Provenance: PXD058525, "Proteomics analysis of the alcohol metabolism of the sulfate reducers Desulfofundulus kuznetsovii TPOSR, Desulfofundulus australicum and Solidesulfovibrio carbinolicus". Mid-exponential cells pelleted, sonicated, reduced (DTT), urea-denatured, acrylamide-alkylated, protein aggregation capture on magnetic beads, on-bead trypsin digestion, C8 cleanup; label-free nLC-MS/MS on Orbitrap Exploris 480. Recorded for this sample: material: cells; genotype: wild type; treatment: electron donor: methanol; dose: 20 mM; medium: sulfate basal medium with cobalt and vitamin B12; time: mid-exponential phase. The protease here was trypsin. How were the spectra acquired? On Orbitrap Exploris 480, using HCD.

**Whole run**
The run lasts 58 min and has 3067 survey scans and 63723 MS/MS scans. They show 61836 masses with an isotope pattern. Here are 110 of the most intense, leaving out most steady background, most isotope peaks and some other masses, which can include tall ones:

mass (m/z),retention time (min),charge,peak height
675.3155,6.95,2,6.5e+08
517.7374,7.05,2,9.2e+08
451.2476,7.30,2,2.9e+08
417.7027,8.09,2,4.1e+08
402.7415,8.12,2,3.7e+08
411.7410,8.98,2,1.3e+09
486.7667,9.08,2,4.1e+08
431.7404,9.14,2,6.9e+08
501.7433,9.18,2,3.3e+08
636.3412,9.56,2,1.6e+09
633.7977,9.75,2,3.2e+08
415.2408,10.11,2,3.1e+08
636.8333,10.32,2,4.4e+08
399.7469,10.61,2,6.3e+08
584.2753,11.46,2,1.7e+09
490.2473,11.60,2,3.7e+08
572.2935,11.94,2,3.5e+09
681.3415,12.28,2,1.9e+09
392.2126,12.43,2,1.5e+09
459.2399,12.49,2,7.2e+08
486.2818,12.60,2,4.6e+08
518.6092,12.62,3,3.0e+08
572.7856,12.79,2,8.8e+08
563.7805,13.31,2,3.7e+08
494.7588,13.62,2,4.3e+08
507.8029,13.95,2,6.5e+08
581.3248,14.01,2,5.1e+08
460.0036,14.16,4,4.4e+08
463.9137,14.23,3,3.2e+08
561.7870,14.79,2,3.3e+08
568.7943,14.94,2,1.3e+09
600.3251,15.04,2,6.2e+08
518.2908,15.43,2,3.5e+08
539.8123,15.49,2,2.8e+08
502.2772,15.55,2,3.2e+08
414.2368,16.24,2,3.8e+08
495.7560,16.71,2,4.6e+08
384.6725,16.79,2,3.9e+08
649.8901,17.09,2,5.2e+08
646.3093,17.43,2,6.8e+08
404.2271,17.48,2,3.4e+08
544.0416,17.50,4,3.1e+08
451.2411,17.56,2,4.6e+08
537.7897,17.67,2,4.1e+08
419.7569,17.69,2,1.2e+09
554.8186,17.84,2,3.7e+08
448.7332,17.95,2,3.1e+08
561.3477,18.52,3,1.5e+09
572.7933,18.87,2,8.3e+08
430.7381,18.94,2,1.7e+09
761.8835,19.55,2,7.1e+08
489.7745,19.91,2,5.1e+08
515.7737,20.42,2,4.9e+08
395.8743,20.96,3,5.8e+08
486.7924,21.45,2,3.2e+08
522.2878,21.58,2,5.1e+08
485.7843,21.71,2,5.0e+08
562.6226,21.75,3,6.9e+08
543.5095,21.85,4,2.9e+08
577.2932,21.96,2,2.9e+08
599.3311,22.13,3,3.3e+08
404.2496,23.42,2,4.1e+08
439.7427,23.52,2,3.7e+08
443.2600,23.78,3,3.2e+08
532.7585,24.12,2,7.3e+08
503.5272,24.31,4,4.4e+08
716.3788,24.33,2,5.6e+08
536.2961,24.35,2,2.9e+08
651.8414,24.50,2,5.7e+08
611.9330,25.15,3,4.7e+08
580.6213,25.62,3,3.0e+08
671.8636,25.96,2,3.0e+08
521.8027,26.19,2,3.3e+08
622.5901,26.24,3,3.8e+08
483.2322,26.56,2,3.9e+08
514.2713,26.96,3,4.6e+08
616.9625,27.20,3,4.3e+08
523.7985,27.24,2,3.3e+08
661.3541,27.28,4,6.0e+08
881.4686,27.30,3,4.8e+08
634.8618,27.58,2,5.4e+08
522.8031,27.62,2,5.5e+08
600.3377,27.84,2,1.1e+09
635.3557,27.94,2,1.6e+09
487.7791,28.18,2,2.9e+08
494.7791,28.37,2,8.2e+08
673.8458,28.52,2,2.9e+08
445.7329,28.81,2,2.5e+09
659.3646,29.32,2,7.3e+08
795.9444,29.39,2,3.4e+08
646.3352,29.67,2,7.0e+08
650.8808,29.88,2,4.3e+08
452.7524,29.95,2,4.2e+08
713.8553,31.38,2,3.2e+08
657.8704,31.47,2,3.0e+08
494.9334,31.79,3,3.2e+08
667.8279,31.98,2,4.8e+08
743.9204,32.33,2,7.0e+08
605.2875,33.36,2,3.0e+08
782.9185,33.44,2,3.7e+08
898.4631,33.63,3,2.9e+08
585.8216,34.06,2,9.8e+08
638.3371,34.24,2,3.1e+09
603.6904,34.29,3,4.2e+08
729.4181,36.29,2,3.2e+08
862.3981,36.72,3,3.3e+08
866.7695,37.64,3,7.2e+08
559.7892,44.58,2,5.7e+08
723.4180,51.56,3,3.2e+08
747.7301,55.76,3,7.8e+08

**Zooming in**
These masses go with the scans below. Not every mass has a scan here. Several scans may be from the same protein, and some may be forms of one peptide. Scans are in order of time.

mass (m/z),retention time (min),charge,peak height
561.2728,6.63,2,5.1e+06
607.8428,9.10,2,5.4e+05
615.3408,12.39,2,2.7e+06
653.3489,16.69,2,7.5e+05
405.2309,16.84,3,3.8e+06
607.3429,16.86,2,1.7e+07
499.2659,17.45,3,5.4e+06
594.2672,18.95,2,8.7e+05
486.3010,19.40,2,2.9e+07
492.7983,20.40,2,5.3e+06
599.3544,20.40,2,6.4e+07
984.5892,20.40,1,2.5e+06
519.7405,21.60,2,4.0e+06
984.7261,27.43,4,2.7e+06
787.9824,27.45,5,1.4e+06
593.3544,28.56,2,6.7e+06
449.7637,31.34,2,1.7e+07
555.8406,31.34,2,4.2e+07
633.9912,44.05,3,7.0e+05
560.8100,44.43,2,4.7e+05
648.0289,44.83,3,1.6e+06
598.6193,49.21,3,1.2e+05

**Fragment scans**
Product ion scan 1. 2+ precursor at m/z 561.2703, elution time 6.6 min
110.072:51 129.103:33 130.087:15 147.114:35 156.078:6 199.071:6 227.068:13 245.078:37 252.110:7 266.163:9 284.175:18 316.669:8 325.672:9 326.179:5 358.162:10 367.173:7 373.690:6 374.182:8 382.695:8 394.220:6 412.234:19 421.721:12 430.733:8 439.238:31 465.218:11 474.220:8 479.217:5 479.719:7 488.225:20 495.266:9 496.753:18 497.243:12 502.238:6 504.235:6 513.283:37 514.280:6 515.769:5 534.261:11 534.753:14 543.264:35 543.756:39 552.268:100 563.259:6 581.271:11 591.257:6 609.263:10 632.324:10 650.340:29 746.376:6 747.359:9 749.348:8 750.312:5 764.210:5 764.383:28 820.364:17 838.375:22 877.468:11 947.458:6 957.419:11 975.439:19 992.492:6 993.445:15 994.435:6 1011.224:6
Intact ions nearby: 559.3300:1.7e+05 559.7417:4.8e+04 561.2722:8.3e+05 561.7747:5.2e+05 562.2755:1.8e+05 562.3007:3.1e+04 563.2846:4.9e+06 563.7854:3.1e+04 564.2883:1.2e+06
Possible identities:
1. EDLNHTGAHK, 0.90
Fragment matches: 110.07 (H immonium) | 129.10 (y1-H2O) | 130.09 (y1-NH3) | 147.11 (y1) | 227.07 (b2-H2O) | 245.08 (b2) | 252.11 (int(NH)) | 266.16 (y2-H2O) | 284.18 (y2) | 316.67 (y6-H2O(2+)) | 325.67 (y6(2+)) | 358.16 (b3) | 367.17 (int(HTGA)) | 373.69 (y7-H2O(2+)) | 374.18 (y7-NH3(2+)) | 382.70 (y7(2+)) | 394.22 (y4-H2O) | 412.23 (y4) | 439.24 (y8(2+)) | 479.22 (b9-H2O(2+)) | 488.23 (b9(2+)) | 495.27 (y5-H2O) | 496.75 (y9(2+)) | 513.28 (y5) | 552.27 (precursor-H2O(2+)) | 581.27 (a5) | 591.26 (b5-H2O) | 609.26 (b5) | 632.32 (y6-H2O) | 650.34 (y6) | 746.38 (y7-H2O) | 747.36 (y7-NH3) | 750.31 (b7-NH3) | 764.38 (y7) | 820.36 (b8-H2O) | 838.38 (b8) | 877.47 (y8) | 957.42 (b9-H2O) | 975.44 (b9) | 992.49 (y9)

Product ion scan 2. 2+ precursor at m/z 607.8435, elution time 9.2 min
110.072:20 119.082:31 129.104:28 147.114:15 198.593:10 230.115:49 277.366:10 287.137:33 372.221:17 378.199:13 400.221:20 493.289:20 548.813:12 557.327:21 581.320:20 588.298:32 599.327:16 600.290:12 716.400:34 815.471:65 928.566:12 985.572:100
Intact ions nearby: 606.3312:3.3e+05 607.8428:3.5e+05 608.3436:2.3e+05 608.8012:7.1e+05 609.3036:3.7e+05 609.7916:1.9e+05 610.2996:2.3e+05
Possible identities:
1. TQGIVKGEGPTK, 0.99
Fragment matches: 129.10 (y1-H2O) | 147.11 (y1) | 230.12 (b2) | 287.14 (b3) | 400.22 (b4) | 493.29 (y10(2+)) | 548.81 (y11-NH3(2+)) | 557.33 (y11(2+)) | 588.30 (y6) | 599.33 (precursor-NH3(2+)) | 716.40 (y7) | 815.47 (y8) | 928.57 (y9) | 985.57 (y10)

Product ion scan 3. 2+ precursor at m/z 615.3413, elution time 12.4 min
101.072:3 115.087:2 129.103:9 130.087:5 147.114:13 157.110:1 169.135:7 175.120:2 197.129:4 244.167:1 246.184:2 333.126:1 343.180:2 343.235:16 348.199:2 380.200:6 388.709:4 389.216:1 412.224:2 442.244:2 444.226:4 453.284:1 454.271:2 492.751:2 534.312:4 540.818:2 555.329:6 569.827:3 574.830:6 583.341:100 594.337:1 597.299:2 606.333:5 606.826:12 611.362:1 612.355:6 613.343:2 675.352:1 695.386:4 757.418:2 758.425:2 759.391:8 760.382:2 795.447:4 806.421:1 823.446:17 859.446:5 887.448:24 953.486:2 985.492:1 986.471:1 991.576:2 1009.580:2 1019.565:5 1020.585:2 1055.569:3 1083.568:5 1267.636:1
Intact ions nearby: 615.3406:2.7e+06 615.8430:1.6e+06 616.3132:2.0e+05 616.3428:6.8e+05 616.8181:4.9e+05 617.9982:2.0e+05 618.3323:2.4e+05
Possible identities:
1. RGEVLGM[Oxidation]QPVK, 0.99
Fragment matches: 101.07 (Q immonium) | 129.10 (y1-H2O) | 130.09 (y1-NH3) | 147.11 (y1) | 246.18 (y2) | 333.13 (int(GM[Oxidation]Q)) | 343.18 (b3) | 343.24 (y3) | 380.20 (b7(2+)) | 442.24 (b4) | 444.23 (b8(2+)) | 453.28 (y4-H2O) | 454.27 (y4-NH3) | 492.75 (b9(2+)) | 555.33 (b5) | 583.34 (precursor-CH4SO(2+)) | 594.34 (b6-H2O) | 606.33 (precursor-H2O(2+)) | 606.83 (precursor-NH3(2+)) | 612.36 (b6) | 675.35 (y6) | 695.39 (b7-CH4SO) | 759.39 (b7) | 823.45 (b8-CH4SO) | 859.45 (a8) | 887.45 (b8) | 1009.58 (y10-CH4SO) | 1019.57 (b10-CH4SO) | 1055.57 (y10-H2O) | 1083.57 (b10)

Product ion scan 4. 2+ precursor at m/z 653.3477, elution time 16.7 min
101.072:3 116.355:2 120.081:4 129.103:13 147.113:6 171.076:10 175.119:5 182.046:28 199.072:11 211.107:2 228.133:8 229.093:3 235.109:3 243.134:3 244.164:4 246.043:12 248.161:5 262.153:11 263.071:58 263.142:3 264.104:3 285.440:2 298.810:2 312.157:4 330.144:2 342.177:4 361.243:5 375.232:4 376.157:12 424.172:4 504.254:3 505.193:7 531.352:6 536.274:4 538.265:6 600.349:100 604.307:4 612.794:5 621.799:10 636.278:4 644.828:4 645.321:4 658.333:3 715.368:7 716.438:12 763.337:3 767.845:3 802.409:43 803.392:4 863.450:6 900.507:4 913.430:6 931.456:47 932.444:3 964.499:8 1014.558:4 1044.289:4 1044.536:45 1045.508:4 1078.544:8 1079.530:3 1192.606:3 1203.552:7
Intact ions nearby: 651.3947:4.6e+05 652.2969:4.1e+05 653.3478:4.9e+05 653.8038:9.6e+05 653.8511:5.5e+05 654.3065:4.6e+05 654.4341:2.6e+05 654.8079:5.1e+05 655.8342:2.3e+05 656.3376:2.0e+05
Possible identities:
1. INNTM[Oxidation]GQGLLTK, 0.90
Fragment matches: 101.07 (Q immonium) | 129.10 (y1-H2O) | 147.11 (y1) | 211.11 (b2-NH3) | 228.13 (b2) | 248.16 (y2) | 342.18 (b3) | 361.24 (y3) | 531.35 (y5) | 644.83 (precursor-NH3(2+)) | 716.44 (y7) | 863.45 (y8) | 964.50 (y9) | 1014.56 (y10-CH4SO) | 1078.54 (y10) | 1192.61 (y11)
Likely co-fragmented peptide: DM[Oxidation]LESDPQISR, 2+, precursor 653.80. Ions: 175.12 (y1) | 262.15 (y2) | 263.07 (b2) | 375.23 (y3) | 505.19 (b4) | 600.35 (y5) | 715.37 (y6) | 802.41 (y7) | 1044.54 (y9)

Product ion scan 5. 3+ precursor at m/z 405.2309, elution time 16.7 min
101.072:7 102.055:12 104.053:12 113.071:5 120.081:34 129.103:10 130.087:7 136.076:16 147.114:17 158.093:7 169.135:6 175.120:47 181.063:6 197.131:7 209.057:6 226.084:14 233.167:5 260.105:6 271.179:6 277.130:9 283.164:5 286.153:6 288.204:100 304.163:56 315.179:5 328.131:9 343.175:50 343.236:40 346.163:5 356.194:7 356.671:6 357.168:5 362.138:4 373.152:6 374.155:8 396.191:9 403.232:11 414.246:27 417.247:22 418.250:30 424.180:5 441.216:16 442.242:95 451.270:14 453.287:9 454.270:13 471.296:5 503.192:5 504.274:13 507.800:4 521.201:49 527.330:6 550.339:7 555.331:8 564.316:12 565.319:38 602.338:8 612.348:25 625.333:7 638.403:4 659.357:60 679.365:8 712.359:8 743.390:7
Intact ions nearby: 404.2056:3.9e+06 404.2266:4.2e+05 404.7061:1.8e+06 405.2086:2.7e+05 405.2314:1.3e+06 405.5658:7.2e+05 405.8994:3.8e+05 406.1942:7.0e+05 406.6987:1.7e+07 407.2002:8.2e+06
Compared with scan 3, the neutral mass is about 16.00 Da lighter. The peaks in common include that scan's b3, b4, b5, b6, y1 and y3. Moved by the same mass: that scan's b7 to 743.39, y6 to 659.36.
Possible identities:
1. RGEVLGMQPVK, 0.99
Fragment matches: 101.07 (Q immonium) | 102.06 (E immonium) | 104.05 (M immonium) | 129.10 (y1-H2O) | 130.09 (y1-NH3) | 147.11 (y1) | 315.18 (a3) | 343.18 (b3) | 343.24 (y3) | 414.25 (a4) | 442.24 (b4) | 453.29 (y4-H2O) | 454.27 (y4-NH3) | 471.30 (y4) | 527.33 (a5) | 555.33 (b5) | 602.34 (y5) | 612.35 (b6) | 659.36 (y6) | 743.39 (b7)

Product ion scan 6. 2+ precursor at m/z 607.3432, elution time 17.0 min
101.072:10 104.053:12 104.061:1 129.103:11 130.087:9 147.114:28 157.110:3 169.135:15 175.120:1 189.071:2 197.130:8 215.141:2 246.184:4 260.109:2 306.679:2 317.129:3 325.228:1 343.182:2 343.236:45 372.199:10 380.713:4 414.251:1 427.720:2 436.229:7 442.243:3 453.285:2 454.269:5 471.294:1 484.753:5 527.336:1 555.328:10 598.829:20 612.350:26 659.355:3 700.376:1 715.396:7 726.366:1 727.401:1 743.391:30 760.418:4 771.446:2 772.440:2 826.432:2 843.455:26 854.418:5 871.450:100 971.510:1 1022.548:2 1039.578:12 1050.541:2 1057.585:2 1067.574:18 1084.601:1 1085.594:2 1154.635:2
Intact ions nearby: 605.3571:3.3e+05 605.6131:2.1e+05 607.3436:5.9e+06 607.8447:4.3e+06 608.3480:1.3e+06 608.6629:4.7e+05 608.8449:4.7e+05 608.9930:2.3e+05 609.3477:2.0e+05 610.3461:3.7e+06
Same neutral mass as scan 5, in a different charge state and at about the same time. Shared peaks include scan 5's b4, b5, b6, b7, y1, y3, y4 and y6.
Possible identities:
1. RGEVLGMQPVK, 0.99
Fragment matches: 101.07 (Q immonium) | 104.05 (M immonium) | 129.10 (y1-H2O) | 130.09 (y1-NH3) | 147.11 (y1) | 169.14 (int(PV-CO)) | 189.07 (int(GM)) | 197.13 (int(PV)) | 246.18 (y2) | 260.11 (int(MQ)) | 306.68 (b6(2+)) | 317.13 (int(GMQ)) | 325.23 (y3-H2O) | 343.24 (y3) | 372.20 (b7(2+)) | 414.25 (a4) | 427.72 (b8-NH3(2+)) | 436.23 (b8(2+)) | 442.24 (b4) | 453.29 (y4-H2O) | 454.27 (y4-NH3) | 471.29 (y4) | 484.75 (b9(2+)) | 527.34 (a5) | 555.33 (b5) | 598.83 (precursor-NH3(2+)) | 612.35 (b6) | 659.36 (y6) | 715.40 (a7) | 726.37 (b7-NH3) | 743.39 (b7) | 772.44 (y7) | 843.46 (a8) | 854.42 (b8-NH3) | 871.45 (b8) | 1039.58 (a10) | 1050.54 (b10-NH3) | 1057.59 (y10) | 1067.57 (b10)

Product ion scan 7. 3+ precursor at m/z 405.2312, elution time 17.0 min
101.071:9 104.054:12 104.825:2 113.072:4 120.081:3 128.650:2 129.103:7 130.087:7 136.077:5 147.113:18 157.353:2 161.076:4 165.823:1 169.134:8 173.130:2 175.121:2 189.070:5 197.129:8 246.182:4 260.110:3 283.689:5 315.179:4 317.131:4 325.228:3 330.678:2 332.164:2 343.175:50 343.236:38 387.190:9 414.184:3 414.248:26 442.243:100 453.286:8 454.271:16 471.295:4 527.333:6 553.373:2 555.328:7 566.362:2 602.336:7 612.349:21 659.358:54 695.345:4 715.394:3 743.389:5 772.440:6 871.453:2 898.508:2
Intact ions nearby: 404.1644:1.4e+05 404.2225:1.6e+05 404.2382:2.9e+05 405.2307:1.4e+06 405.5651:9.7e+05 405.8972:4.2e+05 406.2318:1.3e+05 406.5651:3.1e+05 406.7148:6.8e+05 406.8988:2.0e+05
The same neutral mass as scan 6, in a different charge state and at about the same time. Shared peaks include that scan's b7, b8, y1, y2, y3, y4, y6 and y7.
Possible identities:
1. RGEVLGMQPVK, 0.99
Fragment matches: 101.07 (Q immonium) | 104.05 (M immonium) | 129.10 (y1-H2O) | 130.09 (y1-NH3) | 147.11 (y1) | 161.08 (int(GM-CO)) | 169.13 (int(PV-CO)) | 189.07 (int(GM)) | 197.13 (int(PV)) | 246.18 (y2) | 260.11 (int(MQ)) | 315.18 (a3) | 317.13 (int(GMQ)) | 325.23 (y3-H2O) | 343.18 (b3) | 343.24 (y3) | 414.18 (int(GMQP)) | 414.25 (a4) | 442.24 (b4) | 453.29 (y4-H2O) | 454.27 (y4-NH3) | 471.30 (y4) | 527.33 (a5) | 555.33 (b5) | 602.34 (y5) | 612.35 (b6) | 659.36 (y6) | 715.39 (a7) | 743.39 (b7) | 772.44 (y7) | 871.45 (b8)

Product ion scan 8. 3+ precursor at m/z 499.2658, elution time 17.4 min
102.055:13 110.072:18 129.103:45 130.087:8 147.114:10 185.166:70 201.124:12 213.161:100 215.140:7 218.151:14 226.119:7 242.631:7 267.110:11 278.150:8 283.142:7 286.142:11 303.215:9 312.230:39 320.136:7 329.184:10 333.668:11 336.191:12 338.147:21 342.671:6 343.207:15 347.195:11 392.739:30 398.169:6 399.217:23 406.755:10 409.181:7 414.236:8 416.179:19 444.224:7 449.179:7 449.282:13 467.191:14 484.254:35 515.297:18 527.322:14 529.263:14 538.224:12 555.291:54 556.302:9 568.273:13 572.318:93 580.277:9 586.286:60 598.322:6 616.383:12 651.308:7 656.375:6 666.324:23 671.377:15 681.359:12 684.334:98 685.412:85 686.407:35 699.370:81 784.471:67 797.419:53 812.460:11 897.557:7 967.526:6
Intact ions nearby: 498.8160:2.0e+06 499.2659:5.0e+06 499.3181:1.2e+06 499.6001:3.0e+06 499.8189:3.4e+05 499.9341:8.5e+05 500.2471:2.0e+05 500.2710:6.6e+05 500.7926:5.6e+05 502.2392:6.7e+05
Possible identities:
1. GDKDLGIIEAHEAK, 0.99
Fragment matches: 102.06 (E immonium) | 110.07 (H immonium) | 129.10 (y1-H2O) | 130.09 (y1-NH3) | 147.11 (y1) | 201.12 (y2-NH3) | 218.15 (y2) | 242.63 (y4(2+)) | 267.11 (int(HE)) | 278.15 (y5(2+)) | 283.14 (b3-H2O) | 286.14 (int(DLG)) | 320.14 (int(EAH-H2O)) | 329.18 (y3-H2O) | 333.67 (y6-H2O(2+)) | 338.15 (int(EAH)) | 342.67 (y6(2+)) | 347.20 (y3) | 398.17 (b4-H2O) | 399.22 (y7(2+)) | 414.24 (int(KDLG)) | 416.18 (b4) | 467.19 (int(EAHE)) | 484.25 (y4) | 529.26 (b5) | 555.29 (y5) | 568.27 (b6-H2O) | 586.29 (b6) | 598.32 (y11(2+)) | 666.32 (y6-H2O) | 671.38 (a7) | 681.36 (b7-H2O) | 684.33 (y6) | 699.37 (b7) | 797.42 (y7) | 812.46 (b8) | 967.53 (y9)

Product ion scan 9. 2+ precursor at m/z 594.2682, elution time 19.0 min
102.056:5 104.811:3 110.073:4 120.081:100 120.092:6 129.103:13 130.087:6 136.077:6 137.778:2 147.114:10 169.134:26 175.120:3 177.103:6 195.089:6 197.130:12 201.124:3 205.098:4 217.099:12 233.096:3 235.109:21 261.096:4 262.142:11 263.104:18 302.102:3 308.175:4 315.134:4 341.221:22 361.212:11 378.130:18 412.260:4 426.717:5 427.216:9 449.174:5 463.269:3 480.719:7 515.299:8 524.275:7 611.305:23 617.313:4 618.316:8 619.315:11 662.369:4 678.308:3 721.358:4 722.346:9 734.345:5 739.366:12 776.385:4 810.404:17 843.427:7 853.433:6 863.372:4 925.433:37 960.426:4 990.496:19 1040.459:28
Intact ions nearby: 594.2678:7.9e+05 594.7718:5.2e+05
Possible identities:
1. FDDAQSYVDK, 0.99
Fragment matches: 120.08 (F immonium) | 129.10 (y1-H2O) | 130.09 (y1-NH3) | 136.08 (Y immonium) | 147.11 (y1) | 235.11 (a2) | 262.14 (y2) | 263.10 (b2) | 302.10 (int(DDA)) | 315.13 (int(DAQ)) | 361.21 (y3) | 378.13 (b3) | 449.17 (b4) | 524.28 (y4) | 611.31 (y5) | 721.36 (y6-H2O) | 722.35 (y6-NH3) | 739.37 (y6) | 810.40 (y7) | 925.43 (y8) | 1040.46 (y9)

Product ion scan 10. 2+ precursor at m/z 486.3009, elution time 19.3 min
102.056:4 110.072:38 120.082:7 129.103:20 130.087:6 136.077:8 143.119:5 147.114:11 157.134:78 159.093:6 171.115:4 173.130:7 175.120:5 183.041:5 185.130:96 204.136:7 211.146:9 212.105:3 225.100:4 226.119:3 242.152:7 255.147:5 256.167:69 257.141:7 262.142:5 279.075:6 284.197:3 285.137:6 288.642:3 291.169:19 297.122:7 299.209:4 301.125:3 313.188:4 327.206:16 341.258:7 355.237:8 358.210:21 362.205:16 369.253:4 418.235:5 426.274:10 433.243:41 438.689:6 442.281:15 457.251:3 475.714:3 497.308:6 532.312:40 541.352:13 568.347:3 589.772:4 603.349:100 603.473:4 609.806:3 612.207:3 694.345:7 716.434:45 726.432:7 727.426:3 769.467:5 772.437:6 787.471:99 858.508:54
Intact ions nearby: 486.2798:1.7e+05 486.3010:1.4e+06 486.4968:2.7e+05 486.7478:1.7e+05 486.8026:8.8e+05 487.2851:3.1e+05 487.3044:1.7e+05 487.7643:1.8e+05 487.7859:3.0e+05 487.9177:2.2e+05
Possible identities:
1. IAALAVAASGK, 0.99
Fragment matches: 129.10 (y1-H2O) | 130.09 (y1-NH3) | 143.12 (int(AV-CO)) | 147.11 (y1) | 157.13 (a2) | 171.12 (int(AV)) | 185.13 (b2) | 204.14 (y2) | 242.15 (int(AVA)) | 256.17 (b3) | 284.20 (int(LAV)) | 291.17 (y3) | 313.19 (int(AVAA)) | 327.21 (int(AALA)) | 341.26 (a4) | 355.24 (int(ALAV)) | 362.21 (y4) | 369.25 (b4) | 433.24 (y5) | 532.31 (y6) | 603.35 (y7) | 716.43 (y8) | 769.47 (y9-H2O) | 787.47 (y9) | 858.51 (y10)

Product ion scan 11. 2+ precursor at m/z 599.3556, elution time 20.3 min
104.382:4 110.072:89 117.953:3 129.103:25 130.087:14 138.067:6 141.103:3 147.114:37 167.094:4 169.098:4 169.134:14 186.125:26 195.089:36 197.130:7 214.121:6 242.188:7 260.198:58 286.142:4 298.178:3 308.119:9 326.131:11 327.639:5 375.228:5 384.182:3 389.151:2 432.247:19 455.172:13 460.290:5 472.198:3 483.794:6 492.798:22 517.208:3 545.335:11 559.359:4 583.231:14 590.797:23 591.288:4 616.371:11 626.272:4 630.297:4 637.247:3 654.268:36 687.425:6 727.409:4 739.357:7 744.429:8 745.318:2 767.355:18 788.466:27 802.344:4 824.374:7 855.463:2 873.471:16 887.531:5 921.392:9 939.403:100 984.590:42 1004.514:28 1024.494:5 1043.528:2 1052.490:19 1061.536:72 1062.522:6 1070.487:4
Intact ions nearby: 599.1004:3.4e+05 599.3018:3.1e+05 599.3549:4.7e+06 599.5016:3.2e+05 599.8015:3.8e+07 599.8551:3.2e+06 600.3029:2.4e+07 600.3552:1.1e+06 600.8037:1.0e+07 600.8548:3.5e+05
Possible identities:
1. NVPVTQVVVSR, 0.99
Fragment matches: 186.13 (a2) | 214.12 (b2) | 460.29 (y4) | 483.79 (y9-H2O(2+)) | 492.80 (y9(2+)) | 559.36 (y5) | 687.43 (y6) | 788.47 (y7) | 887.53 (y8) | 984.59 (y9)
Likely co-fragmented peptide: HGMEQALGDLK, 2+, precursor 599.80. Ions: 147.11 (y1) | 195.09 (b2) | 260.20 (y2) | 326.13 (b3) | 375.23 (y3) | 432.25 (y4) | 455.17 (b4) | 545.34 (y5) | 583.23 (b5) | 616.37 (y6) | 654.27 (b6) | 744.43 (y7) | 767.36 (b7) | 824.37 (b8) | 873.47 (y8) | 939.40 (b9) | 1004.51 (y9) | 1052.49 (b10) | 1061.54 (y10)

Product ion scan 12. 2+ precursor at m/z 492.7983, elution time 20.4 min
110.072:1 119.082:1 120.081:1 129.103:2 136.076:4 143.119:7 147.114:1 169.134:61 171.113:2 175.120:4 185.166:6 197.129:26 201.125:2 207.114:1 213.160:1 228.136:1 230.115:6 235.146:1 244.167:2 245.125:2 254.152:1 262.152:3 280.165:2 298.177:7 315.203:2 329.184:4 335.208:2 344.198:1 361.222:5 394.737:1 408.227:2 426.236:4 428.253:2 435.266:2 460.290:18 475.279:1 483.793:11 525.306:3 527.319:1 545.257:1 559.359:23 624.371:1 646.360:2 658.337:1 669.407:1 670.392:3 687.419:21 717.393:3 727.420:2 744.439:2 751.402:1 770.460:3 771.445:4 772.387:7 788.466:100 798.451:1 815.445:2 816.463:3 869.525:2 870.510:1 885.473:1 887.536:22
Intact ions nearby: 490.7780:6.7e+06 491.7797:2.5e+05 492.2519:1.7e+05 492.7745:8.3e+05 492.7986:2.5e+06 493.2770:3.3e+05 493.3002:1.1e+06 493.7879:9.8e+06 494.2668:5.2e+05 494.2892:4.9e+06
Compared with scan 11, the neutral mass is about 213.11 Da lighter. The two peak together, so the shorter may have broken off the longer in the ion source. Shared peaks include scan 11's y4, y5, y6, y7 and y8.
Possible identities:
1. PVTQVVVSR, 0.99
Fragment matches: 169.13 (a2) | 175.12 (y1) | 197.13 (b2) | 201.13 (int(VT)) | 228.14 (int(QV)) | 230.12 (int(TQ)) | 245.13 (y2-NH3) | 262.15 (y2) | 280.17 (b3-H2O) | 298.18 (b3) | 329.18 (int(VTQ)) | 335.21 (y6-H2O(2+)) | 344.20 (y3-NH3) | 361.22 (y3) | 394.74 (y7(2+)) | 408.23 (b4-H2O) | 426.24 (b4) | 428.25 (int(VTQV)) | 435.27 (y8-H2O(2+)) | 460.29 (y4) | 483.79 (precursor-H2O(2+)) | 525.31 (b5) | 559.36 (y5) | 624.37 (b6) | 669.41 (y6-H2O) | 670.39 (y6-NH3) | 687.42 (y6) | 770.46 (y7-H2O) | 771.45 (y7-NH3) | 788.47 (y7) | 869.53 (y8-H2O) | 870.51 (y8-NH3) | 887.54 (y8)

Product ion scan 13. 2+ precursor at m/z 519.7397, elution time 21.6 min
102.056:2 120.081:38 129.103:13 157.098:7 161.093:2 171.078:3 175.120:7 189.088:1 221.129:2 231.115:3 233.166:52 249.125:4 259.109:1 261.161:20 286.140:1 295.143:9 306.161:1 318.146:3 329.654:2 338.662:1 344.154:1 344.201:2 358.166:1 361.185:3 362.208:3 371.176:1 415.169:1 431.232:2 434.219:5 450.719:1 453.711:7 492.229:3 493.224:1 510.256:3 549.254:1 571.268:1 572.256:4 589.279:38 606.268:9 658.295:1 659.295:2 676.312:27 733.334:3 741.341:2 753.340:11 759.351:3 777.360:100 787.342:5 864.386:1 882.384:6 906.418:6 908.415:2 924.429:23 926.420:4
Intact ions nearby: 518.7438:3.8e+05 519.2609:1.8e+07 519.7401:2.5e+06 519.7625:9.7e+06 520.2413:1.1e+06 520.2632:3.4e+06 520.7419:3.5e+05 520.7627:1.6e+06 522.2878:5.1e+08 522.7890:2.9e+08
Possible identities:
1. GVEFGDGAMR, 0.99
Fragment matches: 102.06 (E immonium) | 120.08 (F immonium) | 129.10 (a2) | 157.10 (b2) | 175.12 (y1) | 286.14 (b3) | 306.16 (y2) | 434.22 (y4) | 549.25 (y5) | 606.27 (y6) | 753.34 (y7) | 882.38 (y8)
Likely co-fragmented peptide: IFTSPMGER, 2+, precursor 519.26. Ions: 261.16 (b2) | 361.19 (y3) | 362.21 (b3) | 492.23 (y4) | 589.28 (y5) | 676.31 (y6) | 777.36 (y7) | 924.43 (y8)

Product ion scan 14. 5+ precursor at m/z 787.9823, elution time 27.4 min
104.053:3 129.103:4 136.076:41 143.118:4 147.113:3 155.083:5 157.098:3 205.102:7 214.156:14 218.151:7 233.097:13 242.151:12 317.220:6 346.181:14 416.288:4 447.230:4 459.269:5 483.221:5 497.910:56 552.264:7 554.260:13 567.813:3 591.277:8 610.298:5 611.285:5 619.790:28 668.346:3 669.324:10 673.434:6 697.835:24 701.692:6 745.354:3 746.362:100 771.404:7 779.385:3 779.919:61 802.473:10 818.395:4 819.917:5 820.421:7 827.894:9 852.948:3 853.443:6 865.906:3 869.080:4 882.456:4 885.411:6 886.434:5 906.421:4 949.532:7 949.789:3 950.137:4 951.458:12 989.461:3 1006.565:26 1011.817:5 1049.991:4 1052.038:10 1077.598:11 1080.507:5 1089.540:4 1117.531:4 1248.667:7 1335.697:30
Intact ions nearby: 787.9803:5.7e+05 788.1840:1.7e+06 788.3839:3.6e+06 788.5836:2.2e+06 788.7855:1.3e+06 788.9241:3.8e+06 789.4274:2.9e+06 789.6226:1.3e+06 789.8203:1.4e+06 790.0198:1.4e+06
Possible identities:
1. TMLLQTSEGQIEPSHSVSAGLDYPGVGPEHAHYGASGR, 0.90
Fragment matches: 104.05 (M immonium) | 129.10 (int(GV-CO)) | 136.08 (Y immonium) | 155.08 (int(PG)) | 157.10 (int(GV)) | 205.10 (a2) | 233.10 (b2) | 346.18 (b3) | 447.23 (y5) | 459.27 (b4) | 497.91 (y15(3+)) | 552.26 (y16(3+)) | 591.28 (y11(2+)) | 610.30 (y6) | 619.79 (y12(2+)) | 669.32 (y13(2+)) | 697.84 (y14(2+)) | 746.36 (y15(2+)) | 818.40 (y8) | 827.89 (y16(2+)) | 869.08 (y26(3+)) | 885.41 (y17(2+)) | 886.43 (b8-H2O) | 949.79 (y28(3+)) | 1089.54 (b10)
Likely co-fragmented peptide: QISGNAGFEGSIVVAK, 2+, precursor 788.92. Ions: 147.11 (y1) | 218.15 (y2) | 242.15 (b2) | 317.22 (y3) | 416.29 (y4) | 802.47 (y8) | 1006.57 (y10) | 1077.60 (y11) | 1248.67 (y13) | 1335.70 (y14)

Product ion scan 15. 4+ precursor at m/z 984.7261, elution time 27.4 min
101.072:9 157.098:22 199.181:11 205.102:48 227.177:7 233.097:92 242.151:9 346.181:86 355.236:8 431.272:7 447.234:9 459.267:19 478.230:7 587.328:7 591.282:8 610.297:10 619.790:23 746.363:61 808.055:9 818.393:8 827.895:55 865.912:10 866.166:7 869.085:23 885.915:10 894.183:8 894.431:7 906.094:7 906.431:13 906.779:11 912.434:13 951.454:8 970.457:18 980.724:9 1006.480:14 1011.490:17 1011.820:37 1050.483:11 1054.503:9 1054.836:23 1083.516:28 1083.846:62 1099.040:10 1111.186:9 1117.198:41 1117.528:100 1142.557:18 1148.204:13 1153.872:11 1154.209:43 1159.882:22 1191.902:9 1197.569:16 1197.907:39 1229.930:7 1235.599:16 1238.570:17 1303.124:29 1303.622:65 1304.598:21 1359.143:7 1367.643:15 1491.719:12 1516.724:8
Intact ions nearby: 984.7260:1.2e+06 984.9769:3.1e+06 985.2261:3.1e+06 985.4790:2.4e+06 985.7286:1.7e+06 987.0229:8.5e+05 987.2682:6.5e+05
Same neutral mass as scan 14, at another charge and at about the same time. Recurring here: that scan's y5, y6, y8, y11(2+), y12(2+), y15(2+), y16(2+) and y26(3+).
Possible identities:
1. TMLLQTSEGQIEPSHSVSAGLDYPGVGPEHAHYGASGR, 0.99
Fragment matches: 101.07 (Q immonium) | 157.10 (int(GV)) | 199.18 (int(LL-CO)) | 205.10 (a2) | 227.18 (int(LL)) | 233.10 (b2) | 242.15 (int(LQ)) | 346.18 (b3) | 355.24 (int(LLQ)) | 431.27 (a4) | 447.23 (y5) | 459.27 (b4) | 478.23 (y9(2+)) | 587.33 (b5) | 591.28 (y11(2+)) | 610.30 (y6) | 619.79 (y12(2+)) | 746.36 (y15(2+)) | 818.39 (y8) | 827.90 (y16(2+)) | 869.09 (y26(3+)) | 970.46 (y19(2+)) | 1011.49 (y30(3+)) | 1011.82 (y30(3+) isotope) | 1054.50 (y31(3+)) | 1054.84 (y31(3+) isotope) | 1083.52 (y32(3+)) | 1083.85 (y32(3+) isotope) | 1099.04 (y22(2+)) | 1117.20 (y33(3+)) | 1117.53 (y33(3+) isotope) | 1142.56 (y23(2+)) | 1159.88 (y34(3+)) | 1197.57 (y35(3+)) | 1197.91 (y35(3+) isotope) | 1235.60 (b36(3+)) | 1238.57 (y12) | 1303.12 (y26(2+)) | 1303.62 (y26(2+) isotope) | 1359.14 (y27-NH3(2+)) | 1367.64 (y27(2+)) | 1491.72 (y15) | 1516.72 (y30(2+))

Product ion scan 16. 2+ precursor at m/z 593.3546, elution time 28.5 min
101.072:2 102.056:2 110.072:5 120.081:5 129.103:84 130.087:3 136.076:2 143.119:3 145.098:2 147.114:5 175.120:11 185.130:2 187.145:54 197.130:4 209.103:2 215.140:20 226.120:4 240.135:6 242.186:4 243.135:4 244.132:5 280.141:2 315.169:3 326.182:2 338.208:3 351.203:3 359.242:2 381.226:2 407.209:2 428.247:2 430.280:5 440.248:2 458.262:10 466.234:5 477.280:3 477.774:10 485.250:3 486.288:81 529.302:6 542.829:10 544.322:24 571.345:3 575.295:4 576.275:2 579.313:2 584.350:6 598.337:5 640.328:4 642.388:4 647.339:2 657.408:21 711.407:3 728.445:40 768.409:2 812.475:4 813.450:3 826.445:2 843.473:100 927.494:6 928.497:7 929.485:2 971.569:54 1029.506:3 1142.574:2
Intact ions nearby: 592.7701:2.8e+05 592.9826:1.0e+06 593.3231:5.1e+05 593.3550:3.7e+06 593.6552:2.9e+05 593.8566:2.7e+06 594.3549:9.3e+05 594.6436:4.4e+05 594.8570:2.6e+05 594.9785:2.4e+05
Possible identities:
1. TLKDAINAALR, 0.99
Fragment matches: 175.12 (y1) | 185.13 (int(AI)) | 187.15 (a2) | 197.13 (b2-H2O) | 215.14 (b2) | 242.19 (int(LK)) | 244.13 (int(KD)) | 315.17 (int(KDA)) | 359.24 (y3) | 430.28 (y4) | 440.25 (b4-H2O) | 458.26 (b4) | 477.28 (y9-H2O(2+)) | 477.77 (y9-NH3(2+)) | 486.29 (y9(2+)) | 529.30 (b5) | 542.83 (y10(2+)) | 544.32 (y5) | 584.35 (precursor-H2O(2+)) | 642.39 (b6) | 657.41 (y6) | 728.45 (y7) | 826.45 (y8-NH3) | 843.47 (y8) | 971.57 (y9)

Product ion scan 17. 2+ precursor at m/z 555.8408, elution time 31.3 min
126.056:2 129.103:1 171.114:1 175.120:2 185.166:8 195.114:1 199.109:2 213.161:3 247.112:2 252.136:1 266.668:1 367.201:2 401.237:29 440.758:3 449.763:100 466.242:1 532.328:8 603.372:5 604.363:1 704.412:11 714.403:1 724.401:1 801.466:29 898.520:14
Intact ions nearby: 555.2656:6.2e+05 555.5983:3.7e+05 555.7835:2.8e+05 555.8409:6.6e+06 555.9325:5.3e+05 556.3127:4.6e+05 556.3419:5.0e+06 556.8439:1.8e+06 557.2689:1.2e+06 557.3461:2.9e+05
Possible identities:
1. LVPPTAPFLR, 0.99
Fragment matches: 171.11 (int(PT-CO)) | 175.12 (y1) | 185.17 (a2) | 195.11 (int(PP)) | 199.11 (int(PT)) | 213.16 (b2) | 367.20 (int(PPTA)) | 401.24 (y7(2+)) | 440.76 (y8-H2O(2+)) | 449.76 (y8(2+)) | 532.33 (y4) | 704.41 (y6) | 801.47 (y7) | 898.52 (y8)

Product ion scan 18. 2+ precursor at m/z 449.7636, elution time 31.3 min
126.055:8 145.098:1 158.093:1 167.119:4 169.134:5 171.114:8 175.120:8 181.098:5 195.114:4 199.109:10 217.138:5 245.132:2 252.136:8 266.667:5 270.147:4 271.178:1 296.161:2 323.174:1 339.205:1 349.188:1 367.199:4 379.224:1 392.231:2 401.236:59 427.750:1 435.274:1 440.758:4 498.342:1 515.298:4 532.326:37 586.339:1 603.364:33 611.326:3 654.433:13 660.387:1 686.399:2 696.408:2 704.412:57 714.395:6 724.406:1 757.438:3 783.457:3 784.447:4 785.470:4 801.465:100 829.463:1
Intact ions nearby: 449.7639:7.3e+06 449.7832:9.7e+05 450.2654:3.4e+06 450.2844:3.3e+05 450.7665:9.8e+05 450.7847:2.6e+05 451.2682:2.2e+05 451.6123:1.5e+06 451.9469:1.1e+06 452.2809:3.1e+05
Relative to scan 17, this peptide measures about 212.15 Da lighter. The two peak together, so the shorter may have broken off the longer in the ion source. The peaks in common include scan 17's y1, y4, y6, y7 and y7(2+).
Possible identities:
1. PPTAPFLR, 0.99
Fragment matches: 158.09 (y1-NH3) | 167.12 (a2) | 171.11 (int(PT-CO)) | 175.12 (y1) | 181.10 (int(PT-H2O)) | 195.11 (b2) | 199.11 (int(PT)) | 245.13 (int(PF)) | 252.14 (int(PTA-H2O)) | 266.67 (y4(2+)) | 270.15 (int(PTA)) | 271.18 (y2-NH3) | 296.16 (b3) | 339.21 (a4) | 349.19 (b4-H2O) | 367.20 (b4) | 392.23 (y7-H2O(2+)) | 401.24 (y7(2+)) | 435.27 (y3) | 440.76 (precursor-H2O(2+)) | 515.30 (y4-NH3) | 532.33 (y4) | 586.34 (y5-NH3) | 603.36 (y5) | 611.33 (b6) | 686.40 (y6-H2O) | 696.41 (a7) | 704.41 (y6) | 724.41 (b7) | 783.46 (y7-H2O) | 801.47 (y7)

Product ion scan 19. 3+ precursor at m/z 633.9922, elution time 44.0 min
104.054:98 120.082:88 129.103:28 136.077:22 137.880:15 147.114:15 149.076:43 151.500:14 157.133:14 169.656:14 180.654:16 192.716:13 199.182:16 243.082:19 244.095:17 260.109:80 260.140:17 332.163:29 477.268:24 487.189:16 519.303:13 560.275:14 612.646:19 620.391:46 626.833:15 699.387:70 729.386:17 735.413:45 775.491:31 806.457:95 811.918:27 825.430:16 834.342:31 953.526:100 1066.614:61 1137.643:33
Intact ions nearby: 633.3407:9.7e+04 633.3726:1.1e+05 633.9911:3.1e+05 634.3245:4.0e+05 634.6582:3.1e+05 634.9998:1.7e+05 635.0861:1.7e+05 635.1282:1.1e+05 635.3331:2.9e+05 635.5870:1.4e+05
Possible identities:
1. MQQDPYALFADFVARK, 0.99
Fragment matches: 104.05 (M immonium) | 120.08 (F immonium) | 129.10 (y1-H2O) | 136.08 (Y immonium) | 147.11 (y1) | 243.08 (b2-NH3) | 244.10 (int(QD)) | 260.11 (b2) | 332.16 (int(PYA)) | 477.27 (y8(2+)) | 620.39 (y5) | 699.39 (y12(2+)) | 735.41 (y6) | 806.46 (y7) | 811.92 (y14-H2O(2+)) | 834.34 (b7) | 953.53 (y8) | 1066.61 (y9) | 1137.64 (y10)

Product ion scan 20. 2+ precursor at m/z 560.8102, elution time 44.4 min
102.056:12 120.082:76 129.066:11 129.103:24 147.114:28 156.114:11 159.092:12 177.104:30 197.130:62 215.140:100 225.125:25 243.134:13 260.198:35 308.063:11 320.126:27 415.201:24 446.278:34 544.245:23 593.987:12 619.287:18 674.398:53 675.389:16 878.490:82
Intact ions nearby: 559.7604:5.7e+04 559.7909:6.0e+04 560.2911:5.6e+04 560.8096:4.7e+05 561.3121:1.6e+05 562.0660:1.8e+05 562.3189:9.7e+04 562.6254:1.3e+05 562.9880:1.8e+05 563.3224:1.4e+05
Possible identities:
1. ELGFDLWLK, 0.99
Fragment matches: 102.06 (a1) | 120.08 (F immonium) | 129.10 (y1-H2O) | 147.11 (y1) | 159.09 (W immonium) | 215.14 (a2) | 225.13 (b2-H2O) | 243.13 (b2) | 260.20 (y2) | 320.13 (int(GFD)) | 415.20 (int(DLW)) | 446.28 (y3) | 544.25 (b5-H2O) | 674.40 (y5) | 878.49 (y7)

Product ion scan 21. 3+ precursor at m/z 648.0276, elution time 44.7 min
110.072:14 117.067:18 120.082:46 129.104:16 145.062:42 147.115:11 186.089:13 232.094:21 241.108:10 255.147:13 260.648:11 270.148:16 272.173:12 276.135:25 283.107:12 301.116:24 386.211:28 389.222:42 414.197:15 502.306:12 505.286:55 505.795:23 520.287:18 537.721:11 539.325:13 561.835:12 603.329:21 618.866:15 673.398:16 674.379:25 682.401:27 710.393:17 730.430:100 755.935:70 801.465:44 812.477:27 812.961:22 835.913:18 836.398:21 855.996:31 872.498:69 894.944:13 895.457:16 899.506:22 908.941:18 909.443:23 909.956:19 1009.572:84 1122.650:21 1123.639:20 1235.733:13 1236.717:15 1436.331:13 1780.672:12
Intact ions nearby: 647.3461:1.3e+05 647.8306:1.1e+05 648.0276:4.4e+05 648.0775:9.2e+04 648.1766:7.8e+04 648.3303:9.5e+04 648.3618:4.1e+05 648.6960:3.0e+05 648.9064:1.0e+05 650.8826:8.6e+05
Possible identities:
1. SGSSLFQLIHAAPLFTPR, 0.99
Fragment matches: 110.07 (H immonium) | 117.07 (a2) | 120.08 (F immonium) | 145.06 (b2) | 232.09 (b3) | 255.15 (y2-NH3) | 260.65 (y4(2+)) | 272.17 (y2) | 276.14 (int(FQ)) | 301.12 (b4-H2O) | 389.22 (int(LFQ)) | 414.20 (b5-H2O) | 502.31 (int(LFQL)) | 505.29 (y9(2+)) | 520.29 (y4) | 561.84 (y10(2+)) | 673.40 (y12-H2O(2+)) | 682.40 (y12(2+)) | 730.43 (y6) | 755.94 (y13(2+)) | 801.47 (y7) | 812.48 (y14(2+)) | 856.00 (y15(2+)) | 872.50 (y8) | 899.51 (y16(2+)) | 1009.57 (y9) | 1122.65 (y10) | 1235.73 (y11)

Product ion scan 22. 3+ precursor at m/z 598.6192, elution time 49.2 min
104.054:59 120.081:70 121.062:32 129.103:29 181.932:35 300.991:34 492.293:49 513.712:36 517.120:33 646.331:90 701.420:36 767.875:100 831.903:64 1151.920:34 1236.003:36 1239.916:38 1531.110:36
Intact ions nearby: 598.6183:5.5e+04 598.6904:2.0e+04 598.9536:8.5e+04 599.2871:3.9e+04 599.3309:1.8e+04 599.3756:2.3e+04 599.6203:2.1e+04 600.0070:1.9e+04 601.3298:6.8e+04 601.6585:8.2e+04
Possible identities: not identified

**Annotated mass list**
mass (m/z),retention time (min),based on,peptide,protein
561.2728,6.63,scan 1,EDLNHTGAHK,trpB
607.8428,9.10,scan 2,TQGIVKGEGPTK,mreC
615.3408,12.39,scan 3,RGEVLGM[Oxidation]QPVK,4Fe-4S ferredoxin (A0A4P6HQR9)
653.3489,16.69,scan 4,INNTM[Oxidation]GQGLLTK,trpB
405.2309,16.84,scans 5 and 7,RGEVLGMQPVK,4Fe-4S ferredoxin (A0A4P6HQR9)
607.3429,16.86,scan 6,RGEVLGMQPVK,4Fe-4S ferredoxin (A0A4P6HQR9)
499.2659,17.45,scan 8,GDKDLGIIEAHEAK,trpB
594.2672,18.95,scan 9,FDDAQSYVDK,4Fe-4S ferredoxin (A0A4P6HQR9)
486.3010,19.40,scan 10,IAALAVAASGK,4Fe-4S ferredoxin (A0A4P6HQR9)
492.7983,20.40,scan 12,PVTQVVVSR,4Fe-4S ferredoxin (A0A4P6HQR9)
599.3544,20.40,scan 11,NVPVTQVVVSR,4Fe-4S ferredoxin (A0A4P6HQR9)
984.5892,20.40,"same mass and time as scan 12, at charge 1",PVTQVVVSR,4Fe-4S ferredoxin (A0A4P6HQR9)
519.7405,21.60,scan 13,GVEFGDGAMR,Ferric uptake regulation protein (A0A4P6HFW9)
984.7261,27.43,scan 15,TMLLQTSEGQIEPSHSVSAGLDYPGVGPEHAHYGASGR,trpB
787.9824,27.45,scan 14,TMLLQTSEGQIEPSHSVSAGLDYPGVGPEHAHYGASGR,trpB
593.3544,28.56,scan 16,TLKDAINAALR,trpB
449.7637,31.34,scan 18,PPTAPFLR,4Fe-4S ferredoxin (A0A4P6HQR9)
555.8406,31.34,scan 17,LVPPTAPFLR,4Fe-4S ferredoxin (A0A4P6HQR9)
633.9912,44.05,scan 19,MQQDPYALFADFVARK,Ferric uptake regulation protein (A0A4P6HFW9)
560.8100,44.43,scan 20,ELGFDLWLK,trpB
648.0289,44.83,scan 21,SGSSLFQLIHAAPLFTPR,mreC
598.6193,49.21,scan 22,unknown,-

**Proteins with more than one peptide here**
- Scans 1, 4, 8, 14, 15, 16 and 20: 6 peptides of Tryptophan synthase beta chain (trpB, A0A4P6HQK3, Solidesulfovibrio carbinolicus). These scans cover residues 68-76, 78-99, 165-175, 284-321 and 379-392 of its 397 residues.
- Scans 2 and 21: 2 peptides of Cell shape-determining protein MreC (mreC, A0A4P6I4V6, Solidesulfovibrio carbinolicus). These scans cover residues 143-154 and 197-214 of its 327 residues.
- Scans 3, 5, 6, 7, 9, 10, 11, 12, 17 and 18: 7 peptides of 4Fe-4S ferredoxin (C3Y92_15350, A0A4P6HQR9, Solidesulfovibrio carbinolicus). These scans cover residues 126-135, 170-179 and 208-240 of its 248 residues.
- Scans 13 and 19: 2 peptides of Ferric uptake regulation protein (C3Y92_01640, A0A4P6HFW9, Solidesulfovibrio carbinolicus). These scans cover residues 1-16 and 74-83 of its 146 residues.